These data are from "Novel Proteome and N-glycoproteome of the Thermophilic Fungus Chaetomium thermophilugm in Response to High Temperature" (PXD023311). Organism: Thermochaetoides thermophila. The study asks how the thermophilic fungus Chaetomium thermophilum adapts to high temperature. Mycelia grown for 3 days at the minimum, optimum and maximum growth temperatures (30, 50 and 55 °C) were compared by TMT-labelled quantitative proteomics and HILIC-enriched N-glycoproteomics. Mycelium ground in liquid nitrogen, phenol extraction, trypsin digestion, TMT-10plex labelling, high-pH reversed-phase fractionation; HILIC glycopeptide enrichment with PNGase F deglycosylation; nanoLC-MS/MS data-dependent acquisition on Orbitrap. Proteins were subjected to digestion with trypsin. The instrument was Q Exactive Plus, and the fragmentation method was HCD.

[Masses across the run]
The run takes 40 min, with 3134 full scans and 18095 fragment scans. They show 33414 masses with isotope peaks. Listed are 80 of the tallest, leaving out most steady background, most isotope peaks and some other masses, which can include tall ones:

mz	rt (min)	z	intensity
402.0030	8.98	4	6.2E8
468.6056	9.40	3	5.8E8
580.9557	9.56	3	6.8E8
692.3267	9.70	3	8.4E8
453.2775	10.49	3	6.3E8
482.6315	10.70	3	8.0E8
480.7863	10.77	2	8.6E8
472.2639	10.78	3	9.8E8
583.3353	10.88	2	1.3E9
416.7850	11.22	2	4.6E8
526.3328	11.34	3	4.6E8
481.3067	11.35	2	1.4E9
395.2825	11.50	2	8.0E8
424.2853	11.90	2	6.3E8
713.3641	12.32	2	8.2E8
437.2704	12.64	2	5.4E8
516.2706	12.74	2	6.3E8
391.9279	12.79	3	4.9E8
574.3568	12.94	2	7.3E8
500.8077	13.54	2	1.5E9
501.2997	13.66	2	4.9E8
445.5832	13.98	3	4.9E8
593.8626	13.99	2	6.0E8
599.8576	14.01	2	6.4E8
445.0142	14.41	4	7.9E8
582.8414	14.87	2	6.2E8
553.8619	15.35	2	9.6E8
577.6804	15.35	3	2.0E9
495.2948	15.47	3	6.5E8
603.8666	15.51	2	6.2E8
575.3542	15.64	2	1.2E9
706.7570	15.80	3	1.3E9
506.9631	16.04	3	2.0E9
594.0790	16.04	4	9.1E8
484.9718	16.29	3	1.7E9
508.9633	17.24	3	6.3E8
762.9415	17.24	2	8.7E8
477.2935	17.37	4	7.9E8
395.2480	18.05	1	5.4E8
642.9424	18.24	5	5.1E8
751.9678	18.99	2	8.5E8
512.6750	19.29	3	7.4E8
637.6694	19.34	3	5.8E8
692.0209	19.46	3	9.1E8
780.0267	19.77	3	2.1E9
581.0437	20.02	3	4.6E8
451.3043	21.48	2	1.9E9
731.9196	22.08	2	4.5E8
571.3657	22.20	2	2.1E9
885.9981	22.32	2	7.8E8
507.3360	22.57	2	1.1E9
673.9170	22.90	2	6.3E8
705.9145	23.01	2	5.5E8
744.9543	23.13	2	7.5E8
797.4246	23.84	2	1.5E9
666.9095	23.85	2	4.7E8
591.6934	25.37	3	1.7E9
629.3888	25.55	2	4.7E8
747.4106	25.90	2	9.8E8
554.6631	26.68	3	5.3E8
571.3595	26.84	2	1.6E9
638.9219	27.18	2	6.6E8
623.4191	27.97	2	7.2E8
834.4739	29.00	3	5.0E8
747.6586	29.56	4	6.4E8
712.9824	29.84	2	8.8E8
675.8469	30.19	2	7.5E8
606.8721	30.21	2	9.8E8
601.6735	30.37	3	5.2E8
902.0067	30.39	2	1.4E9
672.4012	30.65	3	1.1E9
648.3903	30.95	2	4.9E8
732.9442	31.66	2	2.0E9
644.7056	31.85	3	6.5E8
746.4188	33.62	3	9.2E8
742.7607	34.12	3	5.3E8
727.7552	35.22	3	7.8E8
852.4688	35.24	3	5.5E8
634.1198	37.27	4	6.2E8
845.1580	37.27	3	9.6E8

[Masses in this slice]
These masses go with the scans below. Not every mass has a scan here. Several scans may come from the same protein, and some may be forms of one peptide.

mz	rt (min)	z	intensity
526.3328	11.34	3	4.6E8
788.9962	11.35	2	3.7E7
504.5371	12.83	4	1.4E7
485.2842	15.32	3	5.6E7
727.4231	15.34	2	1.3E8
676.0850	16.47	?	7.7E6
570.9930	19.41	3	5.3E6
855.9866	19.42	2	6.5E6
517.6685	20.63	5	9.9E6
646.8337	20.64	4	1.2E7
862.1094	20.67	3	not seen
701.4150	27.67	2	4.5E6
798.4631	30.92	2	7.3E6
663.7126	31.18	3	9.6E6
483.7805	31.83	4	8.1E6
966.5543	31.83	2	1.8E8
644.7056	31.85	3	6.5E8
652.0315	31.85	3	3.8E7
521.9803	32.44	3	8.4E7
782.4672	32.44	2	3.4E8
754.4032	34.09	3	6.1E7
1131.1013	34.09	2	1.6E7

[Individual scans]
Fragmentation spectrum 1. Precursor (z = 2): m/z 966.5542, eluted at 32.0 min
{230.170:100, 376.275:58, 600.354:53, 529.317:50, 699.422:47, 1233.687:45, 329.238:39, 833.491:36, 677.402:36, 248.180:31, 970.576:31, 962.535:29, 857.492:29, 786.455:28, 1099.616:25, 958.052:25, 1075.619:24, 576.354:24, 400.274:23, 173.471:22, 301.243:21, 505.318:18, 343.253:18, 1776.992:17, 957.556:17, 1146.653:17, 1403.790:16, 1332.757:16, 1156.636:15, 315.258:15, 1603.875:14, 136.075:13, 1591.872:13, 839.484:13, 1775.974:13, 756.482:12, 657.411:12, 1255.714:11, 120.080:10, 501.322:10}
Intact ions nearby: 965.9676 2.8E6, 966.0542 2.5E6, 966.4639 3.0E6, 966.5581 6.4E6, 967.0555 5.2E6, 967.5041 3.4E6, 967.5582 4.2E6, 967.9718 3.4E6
Best match: (tmt)-VAEAVSALEGVTAEK(tmt) (99%)
Source protein: Cytochrome b-c1 complex subunit 2, mitochondrial (CTHT_0007240, G0RYM7, Chaetomium thermophilum)
Marked peaks: cleaved tag = 230.170, y1 = 376.275, b4 = 600.354, b3 = 529.317, b5 = 699.422, y10 = 1233.687, b1 = 329.238, y6 = 833.491, y4 = 677.402, b8 = 970.576, y7 = 962.535, b7 = 857.492, b6 = 786.455, b9 = 1099.616, precursor-H2O++ iso1 = 958.052, y8 = 1075.619, y3 = 576.354, b2 = 400.274, a1 = 301.243, y2 = 505.318, precursor-H2O++ = 957.556, y9 = 1146.653, y12 = 1403.790, y11 = 1332.757, b10 = 1156.636, y14 = 1603.875, b7-H2O = 839.484, b11 = 1255.714, a3 = 501.322

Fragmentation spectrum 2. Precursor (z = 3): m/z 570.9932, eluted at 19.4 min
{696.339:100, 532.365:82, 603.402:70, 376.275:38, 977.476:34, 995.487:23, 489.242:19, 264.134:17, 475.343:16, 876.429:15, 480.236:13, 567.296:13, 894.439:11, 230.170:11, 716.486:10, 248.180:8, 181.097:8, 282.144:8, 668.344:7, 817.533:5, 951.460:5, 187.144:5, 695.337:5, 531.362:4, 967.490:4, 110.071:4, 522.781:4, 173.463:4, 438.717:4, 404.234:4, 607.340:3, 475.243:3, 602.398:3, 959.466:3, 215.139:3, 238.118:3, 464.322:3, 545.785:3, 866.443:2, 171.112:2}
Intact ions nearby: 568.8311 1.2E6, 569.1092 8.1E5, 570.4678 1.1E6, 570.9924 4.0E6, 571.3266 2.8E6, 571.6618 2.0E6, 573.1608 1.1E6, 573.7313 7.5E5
Best match: (tmt)-SSYEPTTIAGVK(tmt) (99%)
Source protein: Cytochrome b-c1 complex subunit 2, mitochondrial (CTHT_0007240, G0RYM7, Chaetomium thermophilum)
Marked peaks: b4 = 696.339, y3 = 532.365, y4 = 603.402, y1 = 376.275, b7-H2O = 977.476, b7 = 995.487, y2 = 475.343, b6-H2O = 876.429, b3 = 567.296, b6 = 894.439, cleaved tag = 230.170, y5 = 716.486, a4 = 668.344, y6 = 817.533, internal-TI-CO = 187.144, a7 = 967.490, b2 = 404.234, internal-TI = 215.139, a6 = 866.443

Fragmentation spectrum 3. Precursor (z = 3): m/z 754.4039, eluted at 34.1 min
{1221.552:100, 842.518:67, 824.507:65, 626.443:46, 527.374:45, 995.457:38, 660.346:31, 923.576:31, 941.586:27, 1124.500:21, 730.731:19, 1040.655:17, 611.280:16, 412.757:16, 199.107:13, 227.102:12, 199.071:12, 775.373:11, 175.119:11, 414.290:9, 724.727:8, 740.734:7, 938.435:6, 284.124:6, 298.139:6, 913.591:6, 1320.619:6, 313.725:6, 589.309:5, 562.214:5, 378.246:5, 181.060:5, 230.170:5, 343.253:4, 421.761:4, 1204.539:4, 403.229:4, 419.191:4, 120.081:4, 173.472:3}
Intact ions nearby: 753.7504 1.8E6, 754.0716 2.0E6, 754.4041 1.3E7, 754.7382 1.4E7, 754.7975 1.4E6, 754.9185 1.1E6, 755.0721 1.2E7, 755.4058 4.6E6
Best match: (tmt)-LALVESVVPEGYDAWVER (99%)
Source protein: NADH-ubiquinone oxidoreductase-like protein (CTHT_0029890, G0S8H4, Chaetomium thermophilum)
Marked peaks: y10 = 1221.552, b6 = 842.518, b6-H2O = 824.507, b4 = 626.443, b3 = 527.374, y8 = 995.457, y5 = 660.346, b7-H2O = 923.576, b7 = 941.586, y9 = 1124.500, b8 = 1040.655, y10++ = 611.280, internal-PE-CO = 199.107, internal-PE = 227.102, y6 = 775.373, y1 = 175.119, b2 = 414.290, y7 = 938.435, internal-PEG = 284.124, a7 = 913.591, y11 = 1320.619, y4 = 589.309, internal-PEGYD = 562.214, cleaved tag = 230.170, b1 = 343.253, y3 = 403.229

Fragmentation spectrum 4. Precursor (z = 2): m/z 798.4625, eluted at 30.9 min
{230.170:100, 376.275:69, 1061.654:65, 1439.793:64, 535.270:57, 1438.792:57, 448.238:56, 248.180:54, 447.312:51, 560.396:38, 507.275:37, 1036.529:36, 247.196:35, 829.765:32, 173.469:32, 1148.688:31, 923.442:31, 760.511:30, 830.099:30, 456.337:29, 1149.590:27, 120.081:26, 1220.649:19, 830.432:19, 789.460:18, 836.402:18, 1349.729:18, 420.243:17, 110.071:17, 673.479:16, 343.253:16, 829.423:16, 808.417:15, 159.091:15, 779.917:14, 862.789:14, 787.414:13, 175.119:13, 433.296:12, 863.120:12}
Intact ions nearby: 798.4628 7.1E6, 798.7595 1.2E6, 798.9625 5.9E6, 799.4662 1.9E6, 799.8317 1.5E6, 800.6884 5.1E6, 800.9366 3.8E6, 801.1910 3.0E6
Best match: (tmt)-W(diox)SPGFSLLAK(tmt) (90%)
Source protein: Cytochrome b-c1 complex subunit 2, mitochondrial (CTHT_0007240, G0RYM7, Chaetomium thermophilum)
Marked peaks: cleaved tag = 230.170, y1 = 376.275, y8 = 1061.654, b2 = 535.270, b1 = 448.238, y2 = 447.312, y3 = 560.396, a2 = 507.275, b7 = 1036.529, y9 = 1148.688, b6 = 923.442, y5 = 760.511, imm. F = 120.081, b9 = 1220.649, precursor-H2O++ = 789.460, a1 = 420.243, y4 = 673.479, imm. W = 159.091

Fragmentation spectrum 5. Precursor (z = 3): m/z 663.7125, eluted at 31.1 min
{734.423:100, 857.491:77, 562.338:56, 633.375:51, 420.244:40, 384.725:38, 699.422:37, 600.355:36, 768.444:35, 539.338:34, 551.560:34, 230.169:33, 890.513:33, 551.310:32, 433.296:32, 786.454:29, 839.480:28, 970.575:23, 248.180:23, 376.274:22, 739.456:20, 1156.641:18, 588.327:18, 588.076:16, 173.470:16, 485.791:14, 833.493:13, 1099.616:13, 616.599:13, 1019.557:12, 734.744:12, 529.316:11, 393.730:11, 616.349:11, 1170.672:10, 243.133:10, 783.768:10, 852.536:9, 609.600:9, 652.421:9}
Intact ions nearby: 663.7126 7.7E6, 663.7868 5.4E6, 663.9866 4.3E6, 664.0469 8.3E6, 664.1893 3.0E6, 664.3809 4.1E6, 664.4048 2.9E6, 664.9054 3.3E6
Relative to scan 1, this peptide measures about 57.02 Da heavier. The peaks in common include that scan's b4, b5, b6, b7, b8, b9, b10 and y1. Moved by the same mass: scan 1's y2 to 562.338, y3 to 633.375, y4 to 734.423, y6 to 890.513, y7 to 1019.557.
Best match: (tmt)-VAEAVSALEGVTAE(cam)K(tmt) (90%)
Source protein: Cytochrome b-c1 complex subunit 2, mitochondrial (CTHT_0007240, G0RYM7, Chaetomium thermophilum)
Marked peaks: y4 = 734.423, b7 = 857.491, y2 = 562.338, y3 = 633.375, b5 = 699.422, b4 = 600.355, b6-H2O = 768.444, cleaved tag = 230.169, y6 = 890.513, b6 = 786.454, b7-H2O = 839.480, b8 = 970.575, y1 = 376.274, b10 = 1156.641, y5 = 833.493, b9 = 1099.616, y7 = 1019.557, b3 = 529.316, y3-NH3 = 616.349, internal-LE = 243.133

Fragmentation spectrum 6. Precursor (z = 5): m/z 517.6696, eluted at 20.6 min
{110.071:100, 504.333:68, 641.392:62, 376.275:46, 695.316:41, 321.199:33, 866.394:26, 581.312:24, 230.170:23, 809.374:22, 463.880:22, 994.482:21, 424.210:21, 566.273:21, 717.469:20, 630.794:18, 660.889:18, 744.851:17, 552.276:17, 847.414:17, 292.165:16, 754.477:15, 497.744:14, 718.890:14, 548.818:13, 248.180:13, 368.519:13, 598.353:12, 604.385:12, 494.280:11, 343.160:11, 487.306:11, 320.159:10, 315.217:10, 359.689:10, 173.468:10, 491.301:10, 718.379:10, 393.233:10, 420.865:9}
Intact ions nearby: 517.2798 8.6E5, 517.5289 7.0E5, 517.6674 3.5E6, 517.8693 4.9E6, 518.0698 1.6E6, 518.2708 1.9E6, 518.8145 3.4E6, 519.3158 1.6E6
Best match: (tmt)-YTSHEFHEEVENVIHQK(tmt) (99%)
Source protein: Cytochrome b-c1 complex subunit 2, mitochondrial (CTHT_0007240, G0RYM7, Chaetomium thermophilum)
Marked peaks: imm. H = 110.071, y2 = 504.333, y3 = 641.392, y1 = 376.275, b9++ = 695.316, y3++ = 321.199, b12++ = 866.394, b3 = 581.312, cleaved tag = 230.170, b11++ = 809.374, b9+++ = 463.880, b6 = 994.482, b5++ = 424.210, b7++ = 566.273, b8++ = 630.794, b10++ = 744.851, b5 = 847.414, y4 = 754.477, b6++ = 497.744, y7++ = 548.818, y8++ = 598.353, b2 = 494.280, internal-VEN = 343.160, y2-NH3 = 487.306, b4++ = 359.689, b1 = 393.233, b8+++ = 420.865

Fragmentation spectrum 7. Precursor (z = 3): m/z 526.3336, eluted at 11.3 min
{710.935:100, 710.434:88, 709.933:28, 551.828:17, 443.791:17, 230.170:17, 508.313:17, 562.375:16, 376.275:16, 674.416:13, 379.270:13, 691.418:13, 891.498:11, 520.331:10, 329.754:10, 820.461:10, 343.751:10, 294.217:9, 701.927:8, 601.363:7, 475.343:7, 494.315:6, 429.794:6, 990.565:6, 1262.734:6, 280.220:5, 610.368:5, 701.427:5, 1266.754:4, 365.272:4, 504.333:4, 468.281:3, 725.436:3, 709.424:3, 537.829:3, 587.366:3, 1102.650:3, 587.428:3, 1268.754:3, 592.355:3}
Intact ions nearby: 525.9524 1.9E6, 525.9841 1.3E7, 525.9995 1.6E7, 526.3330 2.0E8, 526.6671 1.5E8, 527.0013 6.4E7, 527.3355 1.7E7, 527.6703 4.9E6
Best match: (tmt)-K(tmt)VAEESVK(tmt) (99%)
Source protein: Cytochrome b-c1 complex subunit 2, mitochondrial (CTHT_0007240, G0RYM7, Chaetomium thermophilum)
Marked peaks: b6++ = 551.828, b4++ = 443.791, cleaved tag = 230.170, b5++ = 508.313, y3 = 562.375, y1 = 376.275, b3++ = 379.270, y4 = 691.418, y6 = 891.498, precursor-H2O+++ = 520.331, y5 = 820.461, b2++ = 343.751, b1++ = 294.217, b7++ = 601.363, y2 = 475.343, y7 = 990.565, b6 = 1102.650, b1 = 587.428, b7-H2O++ = 592.355

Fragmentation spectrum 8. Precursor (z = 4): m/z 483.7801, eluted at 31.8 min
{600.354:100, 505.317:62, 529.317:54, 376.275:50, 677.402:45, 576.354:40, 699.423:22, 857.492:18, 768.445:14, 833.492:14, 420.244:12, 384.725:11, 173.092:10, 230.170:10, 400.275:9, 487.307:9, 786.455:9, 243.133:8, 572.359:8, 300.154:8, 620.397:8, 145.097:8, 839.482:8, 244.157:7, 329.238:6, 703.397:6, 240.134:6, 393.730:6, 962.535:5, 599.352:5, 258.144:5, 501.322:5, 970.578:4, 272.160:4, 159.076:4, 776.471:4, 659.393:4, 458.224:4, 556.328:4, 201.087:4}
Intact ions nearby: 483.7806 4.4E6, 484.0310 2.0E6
The same neutral mass as scan 1, in a different charge state and at about the same time. Shared peaks include that scan's b7, b8, y1, y2, y3, y4, y6 and y7.
Best match: (tmt)-VAEAVSALEGVTAEK(tmt) (99%)
Source protein: Cytochrome b-c1 complex subunit 2, mitochondrial (CTHT_0007240, G0RYM7, Chaetomium thermophilum)
Marked peaks: b4 = 600.354, y2 = 505.317, b3 = 529.317, y1 = 376.275, y4 = 677.402, y3 = 576.354, b5 = 699.423, b7 = 857.492, b6-H2O = 768.445, y6 = 833.492, internal-TA = 173.092, cleaved tag = 230.170, b2 = 400.275, y2-H2O = 487.307, b6 = 786.455, internal-LE = 243.133, a4 = 572.359, internal-EAV = 300.154, internal-TA-CO = 145.097, b7-H2O = 839.482, y2-H2O++ = 244.157, b1 = 329.238, internal-AVS-H2O = 240.134, y7 = 962.535, internal-AVS = 258.144, a3 = 501.322, b8 = 970.578, internal-SAL = 272.160, internal-SA = 159.076, y5 = 776.471, y4-H2O = 659.393, internal-AE = 201.087

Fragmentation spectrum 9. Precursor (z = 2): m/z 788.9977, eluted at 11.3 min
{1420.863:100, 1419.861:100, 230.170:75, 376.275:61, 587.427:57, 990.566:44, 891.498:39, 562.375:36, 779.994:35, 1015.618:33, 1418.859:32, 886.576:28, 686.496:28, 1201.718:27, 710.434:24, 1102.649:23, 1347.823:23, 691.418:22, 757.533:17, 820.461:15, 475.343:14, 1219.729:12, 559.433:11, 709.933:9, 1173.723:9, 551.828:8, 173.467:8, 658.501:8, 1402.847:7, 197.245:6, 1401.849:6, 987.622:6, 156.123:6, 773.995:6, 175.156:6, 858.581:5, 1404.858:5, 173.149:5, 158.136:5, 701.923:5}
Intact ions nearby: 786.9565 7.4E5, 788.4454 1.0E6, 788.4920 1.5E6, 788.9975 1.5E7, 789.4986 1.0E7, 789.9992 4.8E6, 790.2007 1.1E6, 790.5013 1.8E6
The same neutral mass as scan 7, in a different charge state and at about the same time. Recurring here: that scan's b6++, y1, y2, y3, y4, y5, y6 and y7.
Best match: (tmt)-K(tmt)VAEESVK(tmt) (99%)
Source protein: Cytochrome b-c1 complex subunit 2, mitochondrial (CTHT_0007240, G0RYM7, Chaetomium thermophilum)
Marked peaks: cleaved tag = 230.170, y1 = 376.275, b1 = 587.427, y7 = 990.566, y6 = 891.498, y3 = 562.375, precursor-H2O++ = 779.994, b5 = 1015.618, b4 = 886.576, b2 = 686.496, b7 = 1201.718, b6 = 1102.649, y4 = 691.418, b3 = 757.533, y5 = 820.461, y2 = 475.343, a1 = 559.433, a7 = 1173.723, b6++ = 551.828, a2 = 658.501, a5 = 987.622, a4 = 858.581

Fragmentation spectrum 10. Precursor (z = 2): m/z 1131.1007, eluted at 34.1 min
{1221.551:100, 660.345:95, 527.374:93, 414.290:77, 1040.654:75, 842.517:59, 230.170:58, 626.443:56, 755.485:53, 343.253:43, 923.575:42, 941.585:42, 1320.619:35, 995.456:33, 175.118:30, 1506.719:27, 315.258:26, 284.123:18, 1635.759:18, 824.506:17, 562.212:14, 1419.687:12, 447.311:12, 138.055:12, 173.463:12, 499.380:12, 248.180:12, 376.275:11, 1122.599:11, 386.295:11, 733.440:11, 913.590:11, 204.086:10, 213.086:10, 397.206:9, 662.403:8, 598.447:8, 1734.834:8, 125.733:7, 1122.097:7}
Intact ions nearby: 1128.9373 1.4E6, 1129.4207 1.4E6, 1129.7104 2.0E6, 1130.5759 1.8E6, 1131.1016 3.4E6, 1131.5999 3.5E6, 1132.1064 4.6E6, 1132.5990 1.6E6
The same neutral mass as scan 3, at another charge and at about the same time. The peaks in common include that scan's b6, b7, b8, y1, y5, y8, y10 and y11.
Best match: (tmt)-LALVESVVPEGYDAWVER (99%)
Source protein: NADH-ubiquinone oxidoreductase-like protein (CTHT_0029890, G0S8H4, Chaetomium thermophilum)
Marked peaks: y10 = 1221.551, y5 = 660.345, b3 = 527.374, b2 = 414.290, b8 = 1040.654, b6 = 842.517, cleaved tag = 230.170, b4 = 626.443, b5 = 755.485, b1 = 343.253, b7-H2O = 923.575, b7 = 941.585, y11 = 1320.619, y8 = 995.456, y1 = 175.118, y13 = 1506.719, a1 = 315.258, internal-PEG = 284.123, y14 = 1635.759, b6-H2O = 824.506, internal-PEGYD = 562.212, y12 = 1419.687, a3 = 499.380, precursor-NH3++ = 1122.599, a2 = 386.295, a7 = 913.590, a4 = 598.447, y15 = 1734.834, precursor-H2O++ = 1122.097

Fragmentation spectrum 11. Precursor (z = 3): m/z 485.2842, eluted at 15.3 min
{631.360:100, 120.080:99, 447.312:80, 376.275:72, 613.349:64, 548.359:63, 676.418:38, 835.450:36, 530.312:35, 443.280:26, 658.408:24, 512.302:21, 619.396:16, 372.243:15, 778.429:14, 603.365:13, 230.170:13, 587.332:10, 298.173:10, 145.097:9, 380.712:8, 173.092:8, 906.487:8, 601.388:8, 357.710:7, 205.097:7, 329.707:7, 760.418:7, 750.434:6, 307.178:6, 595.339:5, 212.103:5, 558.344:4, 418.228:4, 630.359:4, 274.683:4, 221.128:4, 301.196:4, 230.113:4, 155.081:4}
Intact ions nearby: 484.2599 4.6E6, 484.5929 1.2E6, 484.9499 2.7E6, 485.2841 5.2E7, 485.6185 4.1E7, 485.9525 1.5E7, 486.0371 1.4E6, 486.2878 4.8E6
Best match: (tmt)-AAASTFGATAK(tmt) (99%)
Source protein: Cytochrome b-c1 complex subunit 2, mitochondrial (CTHT_0007240, G0RYM7, Chaetomium thermophilum)
Marked peaks: b5 = 631.360, imm. F = 120.080, y2 = 447.312, y1 = 376.275, b5-H2O = 613.349, y3 = 548.359, y5 = 676.418, b7 = 835.450, b4 = 530.312, b3 = 443.280, y5-H2O = 658.408, b4-H2O = 512.302, y4 = 619.396, b2 = 372.243, b6 = 778.429, a5 = 603.365, cleaved tag = 230.170, internal-AT-CO = 145.097, internal-AT = 173.092, b8 = 906.487, y4-H2O = 601.388, internal-FG = 205.097, y5-H2O++ = 329.707, b6-H2O = 760.418, a6 = 750.434, internal-AAS-H2O = 212.103, y3++ = 274.683, y4-H2O++ = 301.196, internal-AAS = 230.113, internal-AT-H2O = 155.081

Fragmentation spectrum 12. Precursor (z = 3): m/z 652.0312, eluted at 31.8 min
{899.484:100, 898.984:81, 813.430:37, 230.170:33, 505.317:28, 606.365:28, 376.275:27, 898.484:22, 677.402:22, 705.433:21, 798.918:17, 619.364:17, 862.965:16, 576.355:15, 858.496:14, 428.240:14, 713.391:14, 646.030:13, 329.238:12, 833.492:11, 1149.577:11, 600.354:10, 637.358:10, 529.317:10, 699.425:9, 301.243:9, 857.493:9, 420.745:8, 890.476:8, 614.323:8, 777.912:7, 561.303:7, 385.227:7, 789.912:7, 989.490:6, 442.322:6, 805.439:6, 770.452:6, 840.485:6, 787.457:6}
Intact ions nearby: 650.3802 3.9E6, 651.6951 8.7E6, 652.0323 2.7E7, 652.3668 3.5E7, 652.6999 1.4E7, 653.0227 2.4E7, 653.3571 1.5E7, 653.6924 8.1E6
Relative to scan 1, the neutral mass is about 21.98 Da heavier. The peaks in common include that scan's b4, b5, b7, y1, y2, y3, y4 and y6.
Best match: (tmt)-VAEAVSALEGVTAEK(tmt) and a sodium ion in place of a proton (+21.982 Da), position not fixed by the fragments (90%)
Source protein: Cytochrome b-c1 complex subunit 2, mitochondrial (CTHT_0007240, G0RYM7, Chaetomium thermophilum)
Marked peaks: y14++ = 813.430, cleaved tag = 230.170, y2 = 505.317, y1 = 376.275, y4 = 677.402, y3 = 576.355, y12++ = 713.391, precursor-H2O+++ = 646.030, b1 = 329.238, y6 = 833.492, b4 = 600.354, b3 = 529.317, b5 = 699.425, a1 = 301.243, b7 = 857.493, y13++ = 777.912

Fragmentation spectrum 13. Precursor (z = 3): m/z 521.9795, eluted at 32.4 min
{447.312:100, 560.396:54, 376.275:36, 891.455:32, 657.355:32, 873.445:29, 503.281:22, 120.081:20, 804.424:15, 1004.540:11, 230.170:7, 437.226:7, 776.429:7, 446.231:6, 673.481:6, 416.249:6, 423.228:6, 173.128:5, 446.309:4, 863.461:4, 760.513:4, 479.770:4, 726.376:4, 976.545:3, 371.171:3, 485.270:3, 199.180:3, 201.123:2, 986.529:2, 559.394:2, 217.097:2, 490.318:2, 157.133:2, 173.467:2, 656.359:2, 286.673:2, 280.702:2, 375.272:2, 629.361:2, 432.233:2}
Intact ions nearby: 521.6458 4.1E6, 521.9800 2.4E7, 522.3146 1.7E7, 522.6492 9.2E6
Compared with scan 4, this peptide measures about 31.99 Da lighter. The peaks in common include that scan's y1, y2, y3, y4 and y5. Shifted by that mass: that scan's b1 to 416.249, b2 to 503.281, b6 to 891.455, b7 to 1004.540.
Best match: (tmt)-WSPGFSLLAK(tmt) (99%)
Source protein: Cytochrome b-c1 complex subunit 2, mitochondrial (CTHT_0007240, G0RYM7, Chaetomium thermophilum)
Marked peaks: y2 = 447.312, y3 = 560.396, y1 = 376.275, b6 = 891.455, b4 = 657.355, b6-H2O = 873.445, b2 = 503.281, imm. F = 120.081, b5 = 804.424, b7 = 1004.540, cleaved tag = 230.170, a5 = 776.429, y4 = 673.481, b1 = 416.249, internal-SL-CO = 173.128, a6 = 863.461, y5 = 760.513, a7 = 976.545, b2-H2O = 485.270, internal-SL = 201.123, b7-H2O = 986.529, y3++ = 280.702, a4 = 629.361

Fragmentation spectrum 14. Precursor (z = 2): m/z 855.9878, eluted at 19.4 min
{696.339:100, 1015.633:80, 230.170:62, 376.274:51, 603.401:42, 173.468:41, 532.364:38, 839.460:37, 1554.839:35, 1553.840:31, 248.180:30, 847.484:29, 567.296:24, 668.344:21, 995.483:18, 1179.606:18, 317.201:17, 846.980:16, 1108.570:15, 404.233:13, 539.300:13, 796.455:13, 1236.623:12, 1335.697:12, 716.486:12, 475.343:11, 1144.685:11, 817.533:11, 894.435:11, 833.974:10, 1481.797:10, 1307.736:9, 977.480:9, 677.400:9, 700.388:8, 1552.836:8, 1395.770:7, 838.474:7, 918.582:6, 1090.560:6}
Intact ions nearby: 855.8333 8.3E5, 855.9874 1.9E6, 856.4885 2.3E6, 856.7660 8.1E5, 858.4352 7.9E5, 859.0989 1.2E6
Same neutral mass as scan 2, in a different charge state and at about the same time. Recurring here: scan 2's b6, b7, y1, y2, y3, y4, y5 and y6.
Best match: (tmt)-SSYEPTTIAGVK(tmt) (99%)
Source protein: Cytochrome b-c1 complex subunit 2, mitochondrial (CTHT_0007240, G0RYM7, Chaetomium thermophilum)
Marked peaks: b4 = 696.339, y8 = 1015.633, cleaved tag = 230.170, y1 = 376.274, y4 = 603.401, y3 = 532.364, precursor-H2O++ iso1 = 847.484, b3 = 567.296, a4 = 668.344, b7 = 995.483, b9 = 1179.606, b1 = 317.201, precursor-H2O++ = 846.980, b8 = 1108.570, b2 = 404.233, a3 = 539.300, b10 = 1236.623, b11 = 1335.697, y5 = 716.486, y2 = 475.343, y9 = 1144.685, y6 = 817.533, b6 = 894.435, y10 = 1307.736, b7-H2O = 977.480, y7 = 918.582, b8-H2O = 1090.560

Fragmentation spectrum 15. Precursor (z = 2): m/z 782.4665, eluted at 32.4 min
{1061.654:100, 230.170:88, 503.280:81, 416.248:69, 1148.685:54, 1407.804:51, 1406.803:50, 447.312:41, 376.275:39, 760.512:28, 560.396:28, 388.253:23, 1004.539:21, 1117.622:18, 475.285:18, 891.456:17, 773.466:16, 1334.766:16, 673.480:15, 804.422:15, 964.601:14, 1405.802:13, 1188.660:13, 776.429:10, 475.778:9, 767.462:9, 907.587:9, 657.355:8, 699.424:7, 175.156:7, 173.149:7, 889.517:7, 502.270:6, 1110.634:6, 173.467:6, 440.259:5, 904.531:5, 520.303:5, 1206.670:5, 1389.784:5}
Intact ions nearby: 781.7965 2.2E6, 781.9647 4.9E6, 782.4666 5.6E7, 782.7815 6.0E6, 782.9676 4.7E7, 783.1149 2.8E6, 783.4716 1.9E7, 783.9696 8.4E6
The same neutral mass as scan 13, at another charge and at about the same time. Shared peaks include scan 13's b5, b6, b7, y1, y2, y3, y4 and y5.
Best match: (tmt)-WSPGFSLLAK(tmt) (99%)
Source protein: Cytochrome b-c1 complex subunit 2, mitochondrial (CTHT_0007240, G0RYM7, Chaetomium thermophilum)
Marked peaks: y8 = 1061.654, cleaved tag = 230.170, b2 = 503.280, b1 = 416.248, y9 = 1148.685, y2 = 447.312, y1 = 376.275, y5 = 760.512, y3 = 560.396, a1 = 388.253, b7 = 1004.539, b8 = 1117.622, a2 = 475.285, b6 = 891.456, precursor-H2O++ = 773.466, y4 = 673.480, b5 = 804.422, y7 = 964.601, b9 = 1188.660, a5 = 776.429, y6 = 907.587, b4 = 657.355

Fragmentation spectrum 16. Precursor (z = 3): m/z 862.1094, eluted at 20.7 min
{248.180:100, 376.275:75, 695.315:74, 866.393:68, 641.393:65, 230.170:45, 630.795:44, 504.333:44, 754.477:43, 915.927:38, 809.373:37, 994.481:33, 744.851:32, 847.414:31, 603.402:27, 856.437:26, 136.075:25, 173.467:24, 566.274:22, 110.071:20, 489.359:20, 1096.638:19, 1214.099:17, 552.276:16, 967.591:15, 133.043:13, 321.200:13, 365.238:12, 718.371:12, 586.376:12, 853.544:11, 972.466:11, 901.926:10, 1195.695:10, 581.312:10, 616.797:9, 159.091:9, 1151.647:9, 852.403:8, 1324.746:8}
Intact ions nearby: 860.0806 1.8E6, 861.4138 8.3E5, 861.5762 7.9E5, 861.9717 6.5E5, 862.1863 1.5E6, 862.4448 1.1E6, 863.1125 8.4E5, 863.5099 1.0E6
The same neutral mass as scan 6, at another charge and at about the same time. Shared peaks include that scan's b10++, b11++, b12++, y1, y2, y3, y3++ and y4.
Best match: (tmt)-YTSHEFHEEVENVIHQK(tmt) (99%)
Source protein: Cytochrome b-c1 complex subunit 2, mitochondrial (CTHT_0007240, G0RYM7, Chaetomium thermophilum)
Marked peaks: y1 = 376.275, b9++ = 695.315, b12++ = 866.393, y3 = 641.393, cleaved tag = 230.170, b8++ = 630.795, y2 = 504.333, y4 = 754.477, b13++ = 915.927, b11++ = 809.373, b6 = 994.481, b10++ = 744.851, b5 = 847.414, precursor-NH3+++ = 856.437, imm. Y = 136.075, b7++ = 566.274, imm. H = 110.071, y7 = 1096.638, y6 = 967.591, y3++ = 321.200, a1 = 365.238, b4 = 718.371, y5 = 853.544, b14++ = 972.466, y8 = 1195.695, b3 = 581.312, y9 = 1324.746

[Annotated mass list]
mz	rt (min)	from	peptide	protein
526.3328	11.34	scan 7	(tmt)-K(tmt)VAEESVK(tmt)	Cytochrome b-c1 complex subunit 2, mitochondrial (G0RYM7)
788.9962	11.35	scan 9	(tmt)-K(tmt)VAEESVK(tmt)	Cytochrome b-c1 complex subunit 2, mitochondrial (G0RYM7)
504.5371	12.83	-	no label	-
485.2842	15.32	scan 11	(tmt)-AAASTFGATAK(tmt)	Cytochrome b-c1 complex subunit 2, mitochondrial (G0RYM7)
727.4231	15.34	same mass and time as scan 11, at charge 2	(tmt)-AAASTFGATAK(tmt)	Cytochrome b-c1 complex subunit 2, mitochondrial (G0RYM7)
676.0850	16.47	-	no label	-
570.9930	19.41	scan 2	(tmt)-SSYEPTTIAGVK(tmt)	Cytochrome b-c1 complex subunit 2, mitochondrial (G0RYM7)
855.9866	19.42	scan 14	(tmt)-SSYEPTTIAGVK(tmt)	Cytochrome b-c1 complex subunit 2, mitochondrial (G0RYM7)
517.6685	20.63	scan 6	(tmt)-YTSHEFHEEVENVIHQK(tmt)	Cytochrome b-c1 complex subunit 2, mitochondrial (G0RYM7)
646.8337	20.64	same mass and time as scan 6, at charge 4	(tmt)-YTSHEFHEEVENVIHQK(tmt)	Cytochrome b-c1 complex subunit 2, mitochondrial (G0RYM7)
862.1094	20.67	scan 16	(tmt)-YTSHEFHEEVENVIHQK(tmt)	Cytochrome b-c1 complex subunit 2, mitochondrial (G0RYM7)
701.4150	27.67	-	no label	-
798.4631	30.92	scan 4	(tmt)-W(diox)SPGFSLLAK(tmt)	Cytochrome b-c1 complex subunit 2, mitochondrial (G0RYM7)
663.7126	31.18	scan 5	(tmt)-VAEAVSALEGVTAE(cam)K(tmt)	Cytochrome b-c1 complex subunit 2, mitochondrial (G0RYM7)
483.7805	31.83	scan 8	(tmt)-VAEAVSALEGVTAEK(tmt)	Cytochrome b-c1 complex subunit 2, mitochondrial (G0RYM7)
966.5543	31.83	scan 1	(tmt)-VAEAVSALEGVTAEK(tmt)	Cytochrome b-c1 complex subunit 2, mitochondrial (G0RYM7)
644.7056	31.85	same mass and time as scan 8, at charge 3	(tmt)-VAEAVSALEGVTAEK(tmt)	Cytochrome b-c1 complex subunit 2, mitochondrial (G0RYM7)
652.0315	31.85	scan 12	(tmt)-VAEAVSALEGVTAEK(tmt) + a sodium ion in place of a proton (+21.982 Da) (site open)	Cytochrome b-c1 complex subunit 2, mitochondrial (G0RYM7)
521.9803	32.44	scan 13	(tmt)-WSPGFSLLAK(tmt)	Cytochrome b-c1 complex subunit 2, mitochondrial (G0RYM7)
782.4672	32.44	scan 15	(tmt)-WSPGFSLLAK(tmt)	Cytochrome b-c1 complex subunit 2, mitochondrial (G0RYM7)
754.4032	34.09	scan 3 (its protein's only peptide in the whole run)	(tmt)-LALVESVVPEGYDAWVER	NADH-ubiquinone oxidoreductase-like protein (G0S8H4) (rests on one peptide)
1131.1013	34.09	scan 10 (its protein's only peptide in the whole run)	(tmt)-LALVESVVPEGYDAWVER	NADH-ubiquinone oxidoreductase-like protein (G0S8H4) (rests on one peptide)

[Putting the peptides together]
- Scans 1, 2, 4, 5, 6, 7, 8, 9, 11, 12, 13, 14, 15 and 16: 6 peptides of Cytochrome b-c1 complex subunit 2, mitochondrial (CTHT_0007240, G0RYM7, Chaetomium thermophilum). These scans cover residues 38-49, 145-161, 302-322, 347-354 and 407-421 of its 553 residues.